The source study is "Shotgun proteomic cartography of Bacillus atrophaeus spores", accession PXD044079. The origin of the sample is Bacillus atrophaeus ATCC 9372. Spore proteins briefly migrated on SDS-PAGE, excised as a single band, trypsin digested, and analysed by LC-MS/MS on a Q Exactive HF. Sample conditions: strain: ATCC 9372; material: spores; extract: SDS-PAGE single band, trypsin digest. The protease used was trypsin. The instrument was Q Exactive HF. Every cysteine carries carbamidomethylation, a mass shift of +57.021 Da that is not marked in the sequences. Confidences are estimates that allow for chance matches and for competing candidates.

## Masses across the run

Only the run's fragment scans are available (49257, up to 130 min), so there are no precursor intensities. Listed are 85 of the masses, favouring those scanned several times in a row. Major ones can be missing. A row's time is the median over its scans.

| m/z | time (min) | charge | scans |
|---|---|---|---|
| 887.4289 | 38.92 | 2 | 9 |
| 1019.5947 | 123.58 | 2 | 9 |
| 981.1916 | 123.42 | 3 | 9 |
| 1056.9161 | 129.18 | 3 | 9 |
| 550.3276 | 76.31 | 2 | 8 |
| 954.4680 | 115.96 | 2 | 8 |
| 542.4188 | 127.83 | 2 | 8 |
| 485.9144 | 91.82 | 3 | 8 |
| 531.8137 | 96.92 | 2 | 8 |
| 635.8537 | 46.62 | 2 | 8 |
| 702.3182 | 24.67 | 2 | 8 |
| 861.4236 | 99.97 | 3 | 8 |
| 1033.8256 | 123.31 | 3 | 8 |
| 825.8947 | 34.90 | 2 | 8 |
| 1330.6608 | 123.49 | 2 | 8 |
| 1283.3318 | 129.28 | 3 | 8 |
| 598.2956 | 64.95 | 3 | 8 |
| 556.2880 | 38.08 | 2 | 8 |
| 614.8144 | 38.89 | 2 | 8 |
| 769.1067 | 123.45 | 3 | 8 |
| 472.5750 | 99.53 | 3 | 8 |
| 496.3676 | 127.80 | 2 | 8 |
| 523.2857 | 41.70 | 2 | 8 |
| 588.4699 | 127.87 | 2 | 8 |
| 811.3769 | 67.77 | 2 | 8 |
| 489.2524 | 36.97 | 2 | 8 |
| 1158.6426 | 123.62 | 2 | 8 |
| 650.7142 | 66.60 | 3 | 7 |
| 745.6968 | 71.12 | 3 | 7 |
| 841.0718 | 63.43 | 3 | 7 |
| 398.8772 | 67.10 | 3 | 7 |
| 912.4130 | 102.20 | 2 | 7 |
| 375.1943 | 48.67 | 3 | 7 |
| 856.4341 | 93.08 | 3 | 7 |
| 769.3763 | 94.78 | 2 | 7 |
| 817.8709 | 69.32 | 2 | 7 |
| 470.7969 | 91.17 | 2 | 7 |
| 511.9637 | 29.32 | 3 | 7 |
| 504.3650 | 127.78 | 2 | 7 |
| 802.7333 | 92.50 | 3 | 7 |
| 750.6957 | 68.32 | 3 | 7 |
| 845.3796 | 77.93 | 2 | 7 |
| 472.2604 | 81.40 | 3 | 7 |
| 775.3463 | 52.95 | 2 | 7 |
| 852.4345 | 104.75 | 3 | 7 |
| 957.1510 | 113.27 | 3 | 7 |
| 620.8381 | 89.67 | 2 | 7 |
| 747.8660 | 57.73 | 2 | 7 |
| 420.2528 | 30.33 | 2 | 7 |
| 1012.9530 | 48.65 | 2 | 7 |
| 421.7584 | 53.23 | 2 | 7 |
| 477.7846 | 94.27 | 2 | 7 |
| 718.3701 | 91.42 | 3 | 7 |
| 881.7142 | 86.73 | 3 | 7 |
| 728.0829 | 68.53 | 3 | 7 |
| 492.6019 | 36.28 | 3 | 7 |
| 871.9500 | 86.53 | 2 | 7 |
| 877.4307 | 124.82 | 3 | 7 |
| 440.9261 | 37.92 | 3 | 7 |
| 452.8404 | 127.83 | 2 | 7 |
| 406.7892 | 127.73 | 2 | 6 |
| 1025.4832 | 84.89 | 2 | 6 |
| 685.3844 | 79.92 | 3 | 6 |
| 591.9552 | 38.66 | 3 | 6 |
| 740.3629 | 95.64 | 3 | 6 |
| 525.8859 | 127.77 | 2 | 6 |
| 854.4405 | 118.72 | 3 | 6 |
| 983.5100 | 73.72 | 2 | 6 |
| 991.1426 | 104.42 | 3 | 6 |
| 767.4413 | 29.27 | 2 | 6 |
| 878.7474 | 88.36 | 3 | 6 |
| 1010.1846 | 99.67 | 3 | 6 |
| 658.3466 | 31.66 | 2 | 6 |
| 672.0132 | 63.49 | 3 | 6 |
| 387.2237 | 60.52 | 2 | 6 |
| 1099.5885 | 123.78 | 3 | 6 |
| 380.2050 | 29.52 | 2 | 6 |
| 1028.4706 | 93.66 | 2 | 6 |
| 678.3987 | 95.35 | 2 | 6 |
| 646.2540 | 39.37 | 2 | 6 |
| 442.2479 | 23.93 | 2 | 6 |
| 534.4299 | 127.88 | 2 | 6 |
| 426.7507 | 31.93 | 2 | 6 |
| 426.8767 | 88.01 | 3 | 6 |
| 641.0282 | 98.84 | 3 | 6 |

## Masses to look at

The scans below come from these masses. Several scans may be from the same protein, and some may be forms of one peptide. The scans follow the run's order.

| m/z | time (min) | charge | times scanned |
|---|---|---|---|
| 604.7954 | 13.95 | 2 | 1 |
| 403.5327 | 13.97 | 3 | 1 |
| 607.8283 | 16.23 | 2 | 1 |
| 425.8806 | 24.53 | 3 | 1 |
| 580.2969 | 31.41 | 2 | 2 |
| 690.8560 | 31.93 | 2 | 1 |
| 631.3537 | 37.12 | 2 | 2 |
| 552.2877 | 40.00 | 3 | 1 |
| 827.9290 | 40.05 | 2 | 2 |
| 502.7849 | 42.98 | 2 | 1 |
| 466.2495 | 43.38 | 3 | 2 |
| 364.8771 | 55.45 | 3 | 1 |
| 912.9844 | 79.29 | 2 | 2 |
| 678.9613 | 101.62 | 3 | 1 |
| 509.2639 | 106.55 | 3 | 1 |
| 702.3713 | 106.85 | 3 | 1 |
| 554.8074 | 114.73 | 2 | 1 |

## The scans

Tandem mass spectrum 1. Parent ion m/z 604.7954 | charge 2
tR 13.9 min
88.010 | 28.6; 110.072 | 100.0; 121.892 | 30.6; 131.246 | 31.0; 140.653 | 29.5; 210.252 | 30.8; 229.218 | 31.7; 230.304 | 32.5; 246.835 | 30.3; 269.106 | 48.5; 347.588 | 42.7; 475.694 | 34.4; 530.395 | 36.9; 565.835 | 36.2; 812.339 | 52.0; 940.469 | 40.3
Likeliest peptide: HMEGNTAAHLK
How sure: 60%
Other candidates: something else, probability 40%
Protein: YjbQ family protein (BATR1942_13475, A0ABN3ZH30), if the peptide is right
Peak annotations: 110.072 = immonium H, 269.106 = b2, 812.339 = b8, 940.469 = y9

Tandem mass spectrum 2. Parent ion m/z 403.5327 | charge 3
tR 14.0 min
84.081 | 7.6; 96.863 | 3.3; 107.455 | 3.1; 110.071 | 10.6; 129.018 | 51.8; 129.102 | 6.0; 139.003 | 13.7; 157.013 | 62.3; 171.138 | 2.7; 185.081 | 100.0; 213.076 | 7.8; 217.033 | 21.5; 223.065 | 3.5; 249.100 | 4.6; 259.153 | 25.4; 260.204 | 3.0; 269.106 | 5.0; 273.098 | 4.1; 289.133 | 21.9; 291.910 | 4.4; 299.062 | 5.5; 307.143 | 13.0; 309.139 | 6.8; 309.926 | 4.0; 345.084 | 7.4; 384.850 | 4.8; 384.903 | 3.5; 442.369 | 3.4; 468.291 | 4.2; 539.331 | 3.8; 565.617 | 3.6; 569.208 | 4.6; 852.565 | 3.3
Likeliest peptide: HMEGNTAAHLK
How sure: 90%
Other candidates: none found
Protein: YjbQ family protein (BATR1942_13475, A0ABN3ZH30)
Peak annotations: 84.081 = immonium K-NH3, 110.071 = immonium H, 129.102 = y1-H2O, 269.106 = b2, 468.291 = y4, 539.331 = y5, 569.208 = b5

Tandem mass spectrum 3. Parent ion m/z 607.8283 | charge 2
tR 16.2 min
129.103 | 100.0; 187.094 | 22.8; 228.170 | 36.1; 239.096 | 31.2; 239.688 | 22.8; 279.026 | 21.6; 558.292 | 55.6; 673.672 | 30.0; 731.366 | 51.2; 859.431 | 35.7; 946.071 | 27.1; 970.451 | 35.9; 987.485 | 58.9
Likeliest peptide: VKQQAQDLER
How sure: 90%
Other candidates: none found
Protein: Rqc2 homolog RqcH (rqcH, A0ABN3Z9R2)
Peak annotations: 228.170 = b2, 558.292 = y9²⁺, 731.366 = y6, 859.431 = y7, 970.451 = y8-NH3, 987.485 = y8

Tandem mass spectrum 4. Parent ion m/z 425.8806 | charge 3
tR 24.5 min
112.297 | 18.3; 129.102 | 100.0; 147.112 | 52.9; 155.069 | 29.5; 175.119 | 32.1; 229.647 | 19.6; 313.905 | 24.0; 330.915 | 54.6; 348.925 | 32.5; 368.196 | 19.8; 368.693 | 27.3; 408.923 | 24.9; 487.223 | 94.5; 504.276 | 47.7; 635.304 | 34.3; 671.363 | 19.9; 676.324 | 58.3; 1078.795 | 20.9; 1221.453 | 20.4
Likeliest peptide: SRNEIGDETVR
How sure: 90%
Other candidates: none found
Protein: Rqc2 homolog RqcH (rqcH, A0ABN3Z9R2)
Peak annotations: 175.119 = y1, 487.223 = b4, 504.276 = y4, 676.324 = y6

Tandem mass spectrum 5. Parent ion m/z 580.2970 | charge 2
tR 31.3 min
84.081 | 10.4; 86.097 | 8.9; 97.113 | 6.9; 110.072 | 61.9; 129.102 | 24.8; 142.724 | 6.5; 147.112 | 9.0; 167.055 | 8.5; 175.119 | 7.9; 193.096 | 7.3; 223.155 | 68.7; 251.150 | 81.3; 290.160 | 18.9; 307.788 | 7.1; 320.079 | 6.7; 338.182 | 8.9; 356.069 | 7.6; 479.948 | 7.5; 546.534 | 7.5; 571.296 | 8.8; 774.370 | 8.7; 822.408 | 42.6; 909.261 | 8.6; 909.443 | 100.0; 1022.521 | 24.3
Likeliest peptide: HLSPSVNSYR
How sure: 99%
Other candidates: none found
Protein: Rqc2 homolog RqcH (rqcH, A0ABN3Z9R2)
Peak annotations: 86.097 = immonium L/I, 110.072 = immonium H, 175.119 = y1, 223.155 = a2, 251.150 = b2, 338.182 = b3, 571.296 = precursor-H2O²⁺, 822.408 = b8, 909.443 = y8, 1022.521 = y9

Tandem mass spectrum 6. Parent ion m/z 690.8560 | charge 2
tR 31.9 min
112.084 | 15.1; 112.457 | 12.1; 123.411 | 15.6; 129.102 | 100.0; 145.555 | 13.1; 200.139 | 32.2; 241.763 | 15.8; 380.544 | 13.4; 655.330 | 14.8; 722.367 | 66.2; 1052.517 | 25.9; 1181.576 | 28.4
Likeliest peptide: AKESGSVPVDYTK
How sure: 90%
Other candidates: none found
Protein: Rqc2 homolog RqcH (rqcH, A0ABN3Z9R2)
Peak annotations: 129.102 = y1-H2O, 200.139 = b2, 655.330 = y12²⁺, 722.367 = y6, 1052.517 = y10, 1181.576 = y11

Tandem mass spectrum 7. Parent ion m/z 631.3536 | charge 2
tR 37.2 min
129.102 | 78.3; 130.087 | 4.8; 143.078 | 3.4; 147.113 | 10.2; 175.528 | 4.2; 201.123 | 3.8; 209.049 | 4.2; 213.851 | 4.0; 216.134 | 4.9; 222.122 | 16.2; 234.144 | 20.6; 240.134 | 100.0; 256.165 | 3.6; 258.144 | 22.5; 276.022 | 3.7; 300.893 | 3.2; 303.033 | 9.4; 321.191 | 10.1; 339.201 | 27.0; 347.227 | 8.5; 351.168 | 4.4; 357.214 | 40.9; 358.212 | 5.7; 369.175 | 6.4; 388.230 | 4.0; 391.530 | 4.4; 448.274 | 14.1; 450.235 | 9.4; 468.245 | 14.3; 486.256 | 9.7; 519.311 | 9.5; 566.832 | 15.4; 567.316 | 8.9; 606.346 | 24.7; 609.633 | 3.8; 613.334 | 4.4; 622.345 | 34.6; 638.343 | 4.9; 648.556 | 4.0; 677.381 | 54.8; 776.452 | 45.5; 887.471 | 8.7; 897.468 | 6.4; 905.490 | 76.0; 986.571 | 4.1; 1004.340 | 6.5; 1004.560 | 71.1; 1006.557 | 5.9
Likeliest peptide: EKVEVASATLSK
How sure: 99%
Other candidates: none found
Protein: Phage protein (BATR1942_03660, A0ABN3ZBW3)
Peak annotations: 129.102 = y1-H2O, 130.087 = y1-NH3, 147.113 = y1, 201.123 = internal LS, 216.134 = y2-H2O, 234.144 = y2, 240.134 = b2-H2O, 258.144 = b2, 339.201 = y7²⁺, 347.227 = y3, 357.214 = b3, 448.274 = y4, 468.245 = b4-H2O, 486.256 = b4, 519.311 = y5, 566.832 = y11²⁺, 567.316 = b5-H2O, 606.346 = y6, 622.345 = precursor-H2O²⁺, 638.343 = b6-H2O, 677.381 = y7, 776.452 = y8, 887.471 = y9-H2O, 897.468 = b9-H2O, 905.490 = y9, 1004.560 = y10

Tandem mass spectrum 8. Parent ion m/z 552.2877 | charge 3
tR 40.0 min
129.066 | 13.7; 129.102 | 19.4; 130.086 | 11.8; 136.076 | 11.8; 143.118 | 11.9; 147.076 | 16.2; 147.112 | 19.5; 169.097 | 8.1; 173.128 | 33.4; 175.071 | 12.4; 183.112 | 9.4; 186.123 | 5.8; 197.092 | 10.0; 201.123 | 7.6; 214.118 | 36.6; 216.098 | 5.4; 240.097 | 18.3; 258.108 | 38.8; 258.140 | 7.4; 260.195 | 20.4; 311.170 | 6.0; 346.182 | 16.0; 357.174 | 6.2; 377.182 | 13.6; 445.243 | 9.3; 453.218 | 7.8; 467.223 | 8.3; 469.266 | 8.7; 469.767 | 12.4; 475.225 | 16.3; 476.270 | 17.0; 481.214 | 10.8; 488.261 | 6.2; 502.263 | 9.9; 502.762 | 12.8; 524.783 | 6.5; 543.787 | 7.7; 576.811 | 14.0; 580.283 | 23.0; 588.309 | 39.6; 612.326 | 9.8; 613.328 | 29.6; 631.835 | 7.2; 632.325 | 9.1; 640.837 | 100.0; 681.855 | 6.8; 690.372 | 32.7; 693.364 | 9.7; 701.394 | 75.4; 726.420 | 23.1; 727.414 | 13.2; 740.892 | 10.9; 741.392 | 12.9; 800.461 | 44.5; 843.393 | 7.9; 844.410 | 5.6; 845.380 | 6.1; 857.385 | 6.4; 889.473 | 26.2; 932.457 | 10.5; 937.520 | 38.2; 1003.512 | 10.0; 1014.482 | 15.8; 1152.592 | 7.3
Likeliest peptide: SSTVGASQHVIIENGR
How sure: 99%
Other candidates: none found
Protein: YjbQ family protein (BATR1942_13475, A0ABN3ZH30)
Peak annotations: 129.066 = internal GA, 147.076 = a2, 173.128 = internal TV-CO, 175.071 = b2, 183.112 = internal TV-H2O, 201.123 = internal TV, 216.098 = internal SQ, 258.108 = b3-H2O, 346.182 = y3, 357.174 = b4-H2O, 469.266 = y8²⁺, 475.225 = y4, 524.783 = y9-NH3²⁺, 576.811 = y10²⁺, 588.309 = y5, 612.326 = y11²⁺, 631.835 = y12-H2O²⁺, 632.325 = y12-NH3²⁺, 640.837 = y12²⁺, 681.855 = y13-NH3²⁺, 690.372 = y13²⁺, 701.394 = y6, 740.892 = y14²⁺, 741.392 = y14²⁺ M+1, 800.461 = y7, 937.520 = y8

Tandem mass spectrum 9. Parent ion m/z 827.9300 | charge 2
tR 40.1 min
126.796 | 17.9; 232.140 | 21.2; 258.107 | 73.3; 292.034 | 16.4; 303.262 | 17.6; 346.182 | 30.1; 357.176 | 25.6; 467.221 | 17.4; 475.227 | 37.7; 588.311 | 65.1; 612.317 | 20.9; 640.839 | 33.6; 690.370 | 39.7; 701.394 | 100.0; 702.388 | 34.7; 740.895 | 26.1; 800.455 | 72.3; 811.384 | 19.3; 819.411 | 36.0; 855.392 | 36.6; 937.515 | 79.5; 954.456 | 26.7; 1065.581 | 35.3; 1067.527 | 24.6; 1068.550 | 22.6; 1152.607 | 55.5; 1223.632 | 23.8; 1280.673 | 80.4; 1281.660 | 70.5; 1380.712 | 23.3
Same neutral mass as scan 8, in a different charge state and at about the same time. Shared peaks include scan 8's y5, y6, y7, y8, y11²⁺, y12²⁺, y13²⁺ and y14²⁺.
Likeliest peptide: SSTVGASQHVIIENGR
How sure: 99%
Other candidates: none found
Protein: YjbQ family protein (BATR1942_13475, A0ABN3ZH30)
Peak annotations: 232.140 = y2, 258.107 = b3-H2O, 346.182 = y3, 357.176 = b4-H2O, 475.227 = y4, 588.311 = y5, 612.317 = y11²⁺, 640.839 = y12²⁺, 690.370 = y13²⁺, 701.394 = y6, 740.895 = y14²⁺, 800.455 = y7, 819.411 = precursor-NH3²⁺, 855.392 = b9, 937.515 = y8, 954.456 = b10, 1065.581 = y9, 1067.527 = b11, 1152.607 = y10, 1223.632 = y11, 1280.673 = y12

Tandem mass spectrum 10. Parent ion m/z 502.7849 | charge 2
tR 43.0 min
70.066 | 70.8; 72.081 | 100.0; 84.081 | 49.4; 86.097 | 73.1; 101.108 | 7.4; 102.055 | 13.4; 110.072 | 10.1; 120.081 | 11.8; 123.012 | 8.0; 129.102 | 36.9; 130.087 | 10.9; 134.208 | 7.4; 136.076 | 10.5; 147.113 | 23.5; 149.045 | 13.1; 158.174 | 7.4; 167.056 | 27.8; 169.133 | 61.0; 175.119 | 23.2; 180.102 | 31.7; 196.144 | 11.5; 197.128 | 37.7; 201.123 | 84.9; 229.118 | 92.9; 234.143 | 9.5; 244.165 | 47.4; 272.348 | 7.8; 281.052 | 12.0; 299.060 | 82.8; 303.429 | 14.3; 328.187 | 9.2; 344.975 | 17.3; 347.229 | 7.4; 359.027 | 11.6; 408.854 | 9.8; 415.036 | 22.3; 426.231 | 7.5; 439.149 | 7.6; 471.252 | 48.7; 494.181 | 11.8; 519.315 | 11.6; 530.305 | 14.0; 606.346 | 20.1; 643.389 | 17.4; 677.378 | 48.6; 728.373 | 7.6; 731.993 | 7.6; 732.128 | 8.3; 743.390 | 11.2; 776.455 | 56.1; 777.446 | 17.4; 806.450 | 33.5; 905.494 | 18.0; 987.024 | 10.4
Against scan 7, the neutral mass is about 257.14 Da lighter. Shared peaks include scan 7's y1, y2, y3, y5, y6, y7, y8 and y9. Shifted by that mass: that scan's b4 to 229.118 (b2 here).
Likeliest peptide: VEVASATLSK
How sure: 99%
Other candidates: none found
Protein: Phage protein (BATR1942_03660, A0ABN3ZBW3)
Peak annotations: 72.081 = immonium V, 84.081 = immonium K-NH3, 86.097 = immonium L/I, 101.108 = immonium K, 102.055 = immonium E, 129.102 = y1-H2O, 130.087 = y1-NH3, 147.113 = y1, 201.123 = a2, 229.118 = b2, 234.143 = y2, 328.187 = b3, 347.229 = y3, 519.315 = y5, 606.346 = y6, 677.378 = y7, 776.455 = y8, 905.494 = y9

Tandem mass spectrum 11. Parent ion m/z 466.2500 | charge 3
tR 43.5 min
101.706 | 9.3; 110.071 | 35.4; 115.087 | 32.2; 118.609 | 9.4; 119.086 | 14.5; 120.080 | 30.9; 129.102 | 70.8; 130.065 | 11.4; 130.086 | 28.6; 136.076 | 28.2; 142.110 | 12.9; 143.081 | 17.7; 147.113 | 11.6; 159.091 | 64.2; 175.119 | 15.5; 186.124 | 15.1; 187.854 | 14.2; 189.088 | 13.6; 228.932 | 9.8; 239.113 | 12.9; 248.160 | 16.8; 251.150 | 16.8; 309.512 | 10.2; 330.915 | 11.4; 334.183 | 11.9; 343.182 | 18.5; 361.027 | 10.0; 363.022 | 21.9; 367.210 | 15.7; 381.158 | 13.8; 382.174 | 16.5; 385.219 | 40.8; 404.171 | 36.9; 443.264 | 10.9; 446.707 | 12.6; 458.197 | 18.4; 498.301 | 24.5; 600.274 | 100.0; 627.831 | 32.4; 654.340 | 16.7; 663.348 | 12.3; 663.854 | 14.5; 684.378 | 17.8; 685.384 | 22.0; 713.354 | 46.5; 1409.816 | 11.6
Likeliest peptide: AAARDDIWLHTK
How sure: 99%
Other candidates: none found
Protein: Rqc2 homolog RqcH (rqcH, A0ABN3Z9R2)
Peak annotations: 110.071 = immonium H, 115.087 = a2, 129.102 = y1-H2O, 130.086 = y1-NH3, 143.081 = b2, 147.113 = y1, 159.091 = immonium W, 186.124 = a3, 239.113 = internal HT, 248.160 = y2, 251.150 = internal LH, 334.183 = y5-NH3²⁺, 367.210 = y3-H2O, 385.219 = y3, 458.197 = internal ARDD, 498.301 = y4, 600.274 = b6, 627.831 = y10²⁺, 654.340 = y11-H2O²⁺, 663.348 = y11²⁺, 663.854 = y11²⁺ M+1, 684.378 = y5, 713.354 = b7

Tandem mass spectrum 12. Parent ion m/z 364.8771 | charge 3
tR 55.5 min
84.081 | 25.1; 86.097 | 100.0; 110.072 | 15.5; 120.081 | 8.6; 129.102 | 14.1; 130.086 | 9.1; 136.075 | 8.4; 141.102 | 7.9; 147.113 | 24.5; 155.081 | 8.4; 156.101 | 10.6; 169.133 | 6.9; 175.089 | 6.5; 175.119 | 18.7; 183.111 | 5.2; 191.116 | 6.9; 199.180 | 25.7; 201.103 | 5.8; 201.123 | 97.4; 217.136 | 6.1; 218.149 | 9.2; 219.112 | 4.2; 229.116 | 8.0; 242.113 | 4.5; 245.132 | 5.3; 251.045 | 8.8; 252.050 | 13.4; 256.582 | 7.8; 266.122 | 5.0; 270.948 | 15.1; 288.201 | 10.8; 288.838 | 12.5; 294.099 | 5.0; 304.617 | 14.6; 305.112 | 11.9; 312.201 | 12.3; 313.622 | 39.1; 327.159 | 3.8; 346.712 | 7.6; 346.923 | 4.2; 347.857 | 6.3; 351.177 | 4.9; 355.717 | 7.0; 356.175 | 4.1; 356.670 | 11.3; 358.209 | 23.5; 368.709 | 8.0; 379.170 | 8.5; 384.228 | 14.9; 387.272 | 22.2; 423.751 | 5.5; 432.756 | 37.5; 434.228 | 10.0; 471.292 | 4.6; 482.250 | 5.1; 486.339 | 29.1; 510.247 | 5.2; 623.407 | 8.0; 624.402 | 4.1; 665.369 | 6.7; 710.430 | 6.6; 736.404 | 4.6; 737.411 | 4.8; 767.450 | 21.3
Likeliest peptide: DIPGSHVVIR
How sure: 99%
Other candidates: none found
Protein: Rqc2 homolog RqcH (rqcH, A0ABN3Z9R2)
Peak annotations: 86.097 = immonium L/I, 110.072 = immonium H, 155.081 = internal PG, 175.119 = y1, 201.123 = a2, 229.116 = b2, 242.113 = internal PGS, 288.201 = y2, 288.838 = y8³⁺, 312.201 = y5²⁺, 346.712 = y6-H2O²⁺, 355.717 = y6²⁺, 379.170 = internal PGSH, 384.228 = y7²⁺, 387.272 = y3, 423.751 = y8-H2O²⁺, 432.756 = y8²⁺, 486.339 = y4, 623.407 = y5, 710.430 = y6, 767.450 = y7

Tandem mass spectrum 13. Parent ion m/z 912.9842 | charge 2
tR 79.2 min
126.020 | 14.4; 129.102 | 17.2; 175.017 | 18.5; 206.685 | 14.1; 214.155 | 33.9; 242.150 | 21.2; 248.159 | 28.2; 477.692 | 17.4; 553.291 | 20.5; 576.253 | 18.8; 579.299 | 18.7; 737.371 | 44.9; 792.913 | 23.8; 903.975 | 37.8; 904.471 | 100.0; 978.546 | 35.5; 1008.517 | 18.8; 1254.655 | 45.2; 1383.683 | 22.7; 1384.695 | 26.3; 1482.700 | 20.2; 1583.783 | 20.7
Likeliest peptide: QLTVEFEKLSATTETK
How sure: 90%
Other candidates: none found
Protein: Phage protein (BATR1942_03660, A0ABN3ZBW3)
Peak annotations: 129.102 = y1-H2O, 214.155 = a2, 242.150 = b2, 248.159 = y2, 553.291 = b5-H2O, 579.299 = y5, 737.371 = y7, 903.975 = precursor-H2O²⁺, 904.471 = precursor-NH3²⁺, 978.546 = y9, 1254.655 = y11, 1383.683 = y12, 1384.695 = y12 M+1

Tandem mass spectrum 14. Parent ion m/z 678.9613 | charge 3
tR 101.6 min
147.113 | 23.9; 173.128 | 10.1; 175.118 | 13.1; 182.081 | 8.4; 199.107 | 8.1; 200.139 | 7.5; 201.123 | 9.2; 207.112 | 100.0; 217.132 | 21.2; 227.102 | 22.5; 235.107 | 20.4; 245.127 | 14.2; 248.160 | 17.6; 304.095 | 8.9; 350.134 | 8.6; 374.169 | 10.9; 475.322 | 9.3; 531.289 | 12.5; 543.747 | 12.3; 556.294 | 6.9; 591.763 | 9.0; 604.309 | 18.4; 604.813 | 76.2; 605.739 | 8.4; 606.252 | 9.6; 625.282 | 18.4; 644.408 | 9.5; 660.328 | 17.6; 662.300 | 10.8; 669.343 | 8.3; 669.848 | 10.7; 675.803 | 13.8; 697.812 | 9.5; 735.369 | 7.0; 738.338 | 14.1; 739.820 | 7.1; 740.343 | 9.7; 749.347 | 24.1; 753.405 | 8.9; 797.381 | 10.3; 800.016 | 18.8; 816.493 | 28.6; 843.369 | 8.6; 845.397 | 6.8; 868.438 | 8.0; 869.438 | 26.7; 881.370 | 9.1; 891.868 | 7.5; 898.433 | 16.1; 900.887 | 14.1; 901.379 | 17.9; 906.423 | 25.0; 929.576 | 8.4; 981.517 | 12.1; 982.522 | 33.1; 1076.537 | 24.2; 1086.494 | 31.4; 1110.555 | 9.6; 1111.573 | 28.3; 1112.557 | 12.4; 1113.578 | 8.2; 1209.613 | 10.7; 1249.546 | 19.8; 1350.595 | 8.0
Likeliest peptide: SFDGMFTYGMTHELNER
How sure: 99%
Other candidates: none found
Protein: Rqc2 homolog RqcH (rqcH, A0ABN3Z9R2)
Peak annotations: 175.118 = y1, 207.112 = a2, 235.107 = b2, 304.095 = internal DGM, 350.134 = b3, 531.289 = y4, 543.747 = y9²⁺, 625.282 = y10²⁺, 660.328 = y5, 675.803 = y11²⁺, 740.343 = y12-H2O²⁺, 749.347 = y12²⁺, 797.381 = y6, 843.369 = y14²⁺, 891.868 = y15-H2O²⁺, 898.433 = y7, 900.887 = y15²⁺, 1086.494 = y9, 1249.546 = y10, 1350.595 = y11

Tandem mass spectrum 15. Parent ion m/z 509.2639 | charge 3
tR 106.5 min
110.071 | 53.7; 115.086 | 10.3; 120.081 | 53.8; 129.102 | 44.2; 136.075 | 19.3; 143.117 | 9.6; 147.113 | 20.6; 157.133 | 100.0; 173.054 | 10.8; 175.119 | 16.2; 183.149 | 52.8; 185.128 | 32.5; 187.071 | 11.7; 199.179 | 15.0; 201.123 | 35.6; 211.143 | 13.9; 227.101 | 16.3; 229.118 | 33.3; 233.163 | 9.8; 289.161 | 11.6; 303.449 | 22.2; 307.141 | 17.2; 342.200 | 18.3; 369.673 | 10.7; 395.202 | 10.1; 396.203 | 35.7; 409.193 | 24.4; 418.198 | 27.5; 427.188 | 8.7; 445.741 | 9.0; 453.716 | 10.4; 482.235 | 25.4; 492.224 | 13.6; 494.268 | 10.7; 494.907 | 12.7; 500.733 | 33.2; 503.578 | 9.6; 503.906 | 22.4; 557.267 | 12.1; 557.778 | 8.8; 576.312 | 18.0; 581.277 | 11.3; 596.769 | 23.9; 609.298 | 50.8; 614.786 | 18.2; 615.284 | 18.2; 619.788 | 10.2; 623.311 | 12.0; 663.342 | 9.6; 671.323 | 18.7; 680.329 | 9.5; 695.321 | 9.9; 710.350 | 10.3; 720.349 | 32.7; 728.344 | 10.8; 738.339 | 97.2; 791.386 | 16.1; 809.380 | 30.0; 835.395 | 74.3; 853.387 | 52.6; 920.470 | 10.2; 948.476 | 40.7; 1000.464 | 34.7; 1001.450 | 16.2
Likeliest peptide: ALLDLFGTMKECK
How sure: 99%
Other candidates: none found
Protein: Rqc2 homolog RqcH (rqcH, A0ABN3Z9R2)
Peak annotations: 120.081 = immonium F, 129.102 = y1-H2O, 147.113 = y1, 157.133 = a2, 185.128 = b2, 307.141 = y2, 342.200 = internal LLD, 418.198 = y7-H2O²⁺, 492.224 = y8-NH3²⁺, 500.733 = y8²⁺, 557.267 = y9²⁺, 614.786 = y10²⁺, 615.284 = y10²⁺ M+1, 671.323 = y11²⁺, 695.321 = y5, 835.395 = y7-H2O, 853.387 = y7, 1000.464 = y8

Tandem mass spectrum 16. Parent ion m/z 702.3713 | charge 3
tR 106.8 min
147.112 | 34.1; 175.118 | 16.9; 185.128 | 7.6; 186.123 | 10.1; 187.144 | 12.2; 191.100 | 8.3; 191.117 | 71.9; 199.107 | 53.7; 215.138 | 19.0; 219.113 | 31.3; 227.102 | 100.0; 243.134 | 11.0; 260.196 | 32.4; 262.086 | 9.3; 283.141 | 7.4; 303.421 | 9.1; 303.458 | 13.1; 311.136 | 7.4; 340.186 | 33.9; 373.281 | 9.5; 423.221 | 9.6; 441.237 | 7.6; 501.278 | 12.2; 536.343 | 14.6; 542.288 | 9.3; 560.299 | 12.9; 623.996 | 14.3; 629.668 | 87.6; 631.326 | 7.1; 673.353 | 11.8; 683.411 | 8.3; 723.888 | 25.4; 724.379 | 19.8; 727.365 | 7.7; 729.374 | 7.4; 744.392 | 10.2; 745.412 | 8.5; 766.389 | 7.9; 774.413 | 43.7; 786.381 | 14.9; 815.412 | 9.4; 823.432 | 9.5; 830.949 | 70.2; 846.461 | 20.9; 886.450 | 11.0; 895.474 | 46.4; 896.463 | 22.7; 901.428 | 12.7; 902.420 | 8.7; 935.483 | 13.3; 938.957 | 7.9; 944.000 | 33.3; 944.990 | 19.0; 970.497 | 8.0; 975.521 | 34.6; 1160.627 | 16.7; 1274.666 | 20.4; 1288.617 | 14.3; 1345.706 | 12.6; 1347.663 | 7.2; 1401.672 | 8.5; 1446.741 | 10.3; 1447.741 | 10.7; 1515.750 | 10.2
Likeliest peptide: FAPELTTANGKEYFYLLK
How sure: 99%
Other candidates: none found
Protein: Rqc2 homolog RqcH (rqcH, A0ABN3Z9R2)
Peak annotations: 147.112 = y1, 186.123 = internal GK, 187.144 = y3²⁺, 191.117 = a2, 199.107 = internal PE-CO, 215.138 = internal LT, 219.113 = b2, 227.102 = internal PE, 243.134 = internal EL, 260.196 = y2, 283.141 = internal YF-CO, 311.136 = internal YF, 340.186 = internal PEL, 373.281 = y3, 441.237 = internal PELT, 536.343 = y4, 629.668 = y16³⁺, 673.353 = y11²⁺, 683.411 = y5, 723.888 = y12²⁺, 774.413 = y13²⁺, 830.949 = y14²⁺, 846.461 = y6, 886.450 = y15-H2O²⁺, 895.474 = y15²⁺, 935.483 = y16-NH3²⁺, 944.000 = y16²⁺, 970.497 = y17-H2O²⁺, 975.521 = y7, 1160.627 = y9, 1274.666 = y10, 1345.706 = y11, 1446.741 = y12, 1447.741 = y12 M+1

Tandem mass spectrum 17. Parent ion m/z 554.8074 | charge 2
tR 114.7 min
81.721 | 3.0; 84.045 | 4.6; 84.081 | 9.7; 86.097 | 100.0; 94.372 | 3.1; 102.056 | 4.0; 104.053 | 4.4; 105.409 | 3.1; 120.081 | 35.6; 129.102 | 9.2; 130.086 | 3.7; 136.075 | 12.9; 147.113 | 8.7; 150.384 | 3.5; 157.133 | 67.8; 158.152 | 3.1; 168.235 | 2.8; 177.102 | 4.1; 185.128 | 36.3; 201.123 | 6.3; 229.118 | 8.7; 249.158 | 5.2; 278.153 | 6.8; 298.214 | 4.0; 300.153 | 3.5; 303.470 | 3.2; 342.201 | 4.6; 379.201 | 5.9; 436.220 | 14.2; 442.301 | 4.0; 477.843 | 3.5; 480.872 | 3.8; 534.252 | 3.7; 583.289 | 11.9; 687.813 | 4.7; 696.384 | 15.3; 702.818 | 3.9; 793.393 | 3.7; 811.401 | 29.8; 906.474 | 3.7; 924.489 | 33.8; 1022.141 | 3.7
Compared with scan 15, the neutral mass is about 417.17 Da lighter. Recurring here: scan 15's b2 and y1. Moved by the same mass: scan 15's y5 to 278.153 (y2 here), y7 to 436.220 (y4 here), y8 to 583.289 (y5 here).
Likeliest peptide: ALLDLFGTMK
How sure: 99%
Other candidates: none found
Protein: Rqc2 homolog RqcH (rqcH, A0ABN3Z9R2)
Peak annotations: 84.081 = immonium K-NH3, 86.097 = immonium L/I, 104.053 = immonium M, 120.081 = immonium F, 129.102 = y1-H2O, 130.086 = y1-NH3, 147.113 = y1, 157.133 = a2, 185.128 = b2, 201.123 = internal LD-CO, 229.118 = internal LD, 278.153 = y2, 298.214 = b3, 342.201 = internal LLD, 379.201 = y3, 436.220 = y4, 583.289 = y5, 696.384 = y6, 793.393 = y7-H2O, 811.401 = y7, 906.474 = y8-H2O, 924.489 = y8

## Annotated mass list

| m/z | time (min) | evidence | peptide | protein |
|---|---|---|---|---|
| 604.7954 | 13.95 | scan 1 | HMEGNTAAHLK (uncertain) | YjbQ family protein (A0ABN3ZH30), if the peptide is right |
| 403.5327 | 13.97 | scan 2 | HMEGNTAAHLK | YjbQ family protein (A0ABN3ZH30) |
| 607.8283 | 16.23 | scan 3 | VKQQAQDLER | rqcH |
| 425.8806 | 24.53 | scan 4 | SRNEIGDETVR | rqcH |
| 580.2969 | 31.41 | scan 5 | HLSPSVNSYR | rqcH |
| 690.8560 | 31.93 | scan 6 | AKESGSVPVDYTK | rqcH |
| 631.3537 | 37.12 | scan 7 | EKVEVASATLSK | Phage protein (A0ABN3ZBW3) |
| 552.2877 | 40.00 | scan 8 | SSTVGASQHVIIENGR | YjbQ family protein (A0ABN3ZH30) |
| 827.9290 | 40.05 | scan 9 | SSTVGASQHVIIENGR | YjbQ family protein (A0ABN3ZH30) |
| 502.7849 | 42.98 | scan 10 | VEVASATLSK | Phage protein (A0ABN3ZBW3) |
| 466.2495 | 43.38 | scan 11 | AAARDDIWLHTK | rqcH |
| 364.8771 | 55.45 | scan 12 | DIPGSHVVIR | rqcH |
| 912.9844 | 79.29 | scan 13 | QLTVEFEKLSATTETK | Phage protein (A0ABN3ZBW3) |
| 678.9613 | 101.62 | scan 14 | SFDGMFTYGMTHELNER | rqcH |
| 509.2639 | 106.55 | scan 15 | ALLDLFGTMKECK | rqcH |
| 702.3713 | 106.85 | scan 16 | FAPELTTANGKEYFYLLK | rqcH |
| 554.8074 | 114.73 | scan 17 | ALLDLFGTMK | rqcH |

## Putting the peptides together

- Scans 2, 8 and 9: 2 peptides of YjbQ family protein (BATR1942_13475, A0ABN3ZH30). These scans cover residues 78-104 of its 132 residues. Scan 1 may belong here too.
- Scans 3, 4, 5, 6, 11, 12, 14, 15, 16 and 17: 10 peptides of Rqc2 homolog RqcH (rqcH, A0ABN3Z9R2). These scans cover residues 2-18, 106-116, 145-154, 226-256, 287-296, 477-498 and 520-532 of its 570 residues.
- Scans 7, 10 and 13: 3 peptides of Phage protein (BATR1942_03660, A0ABN3ZBW3). These scans cover residues 4-15 and 72-87 of its 90 residues.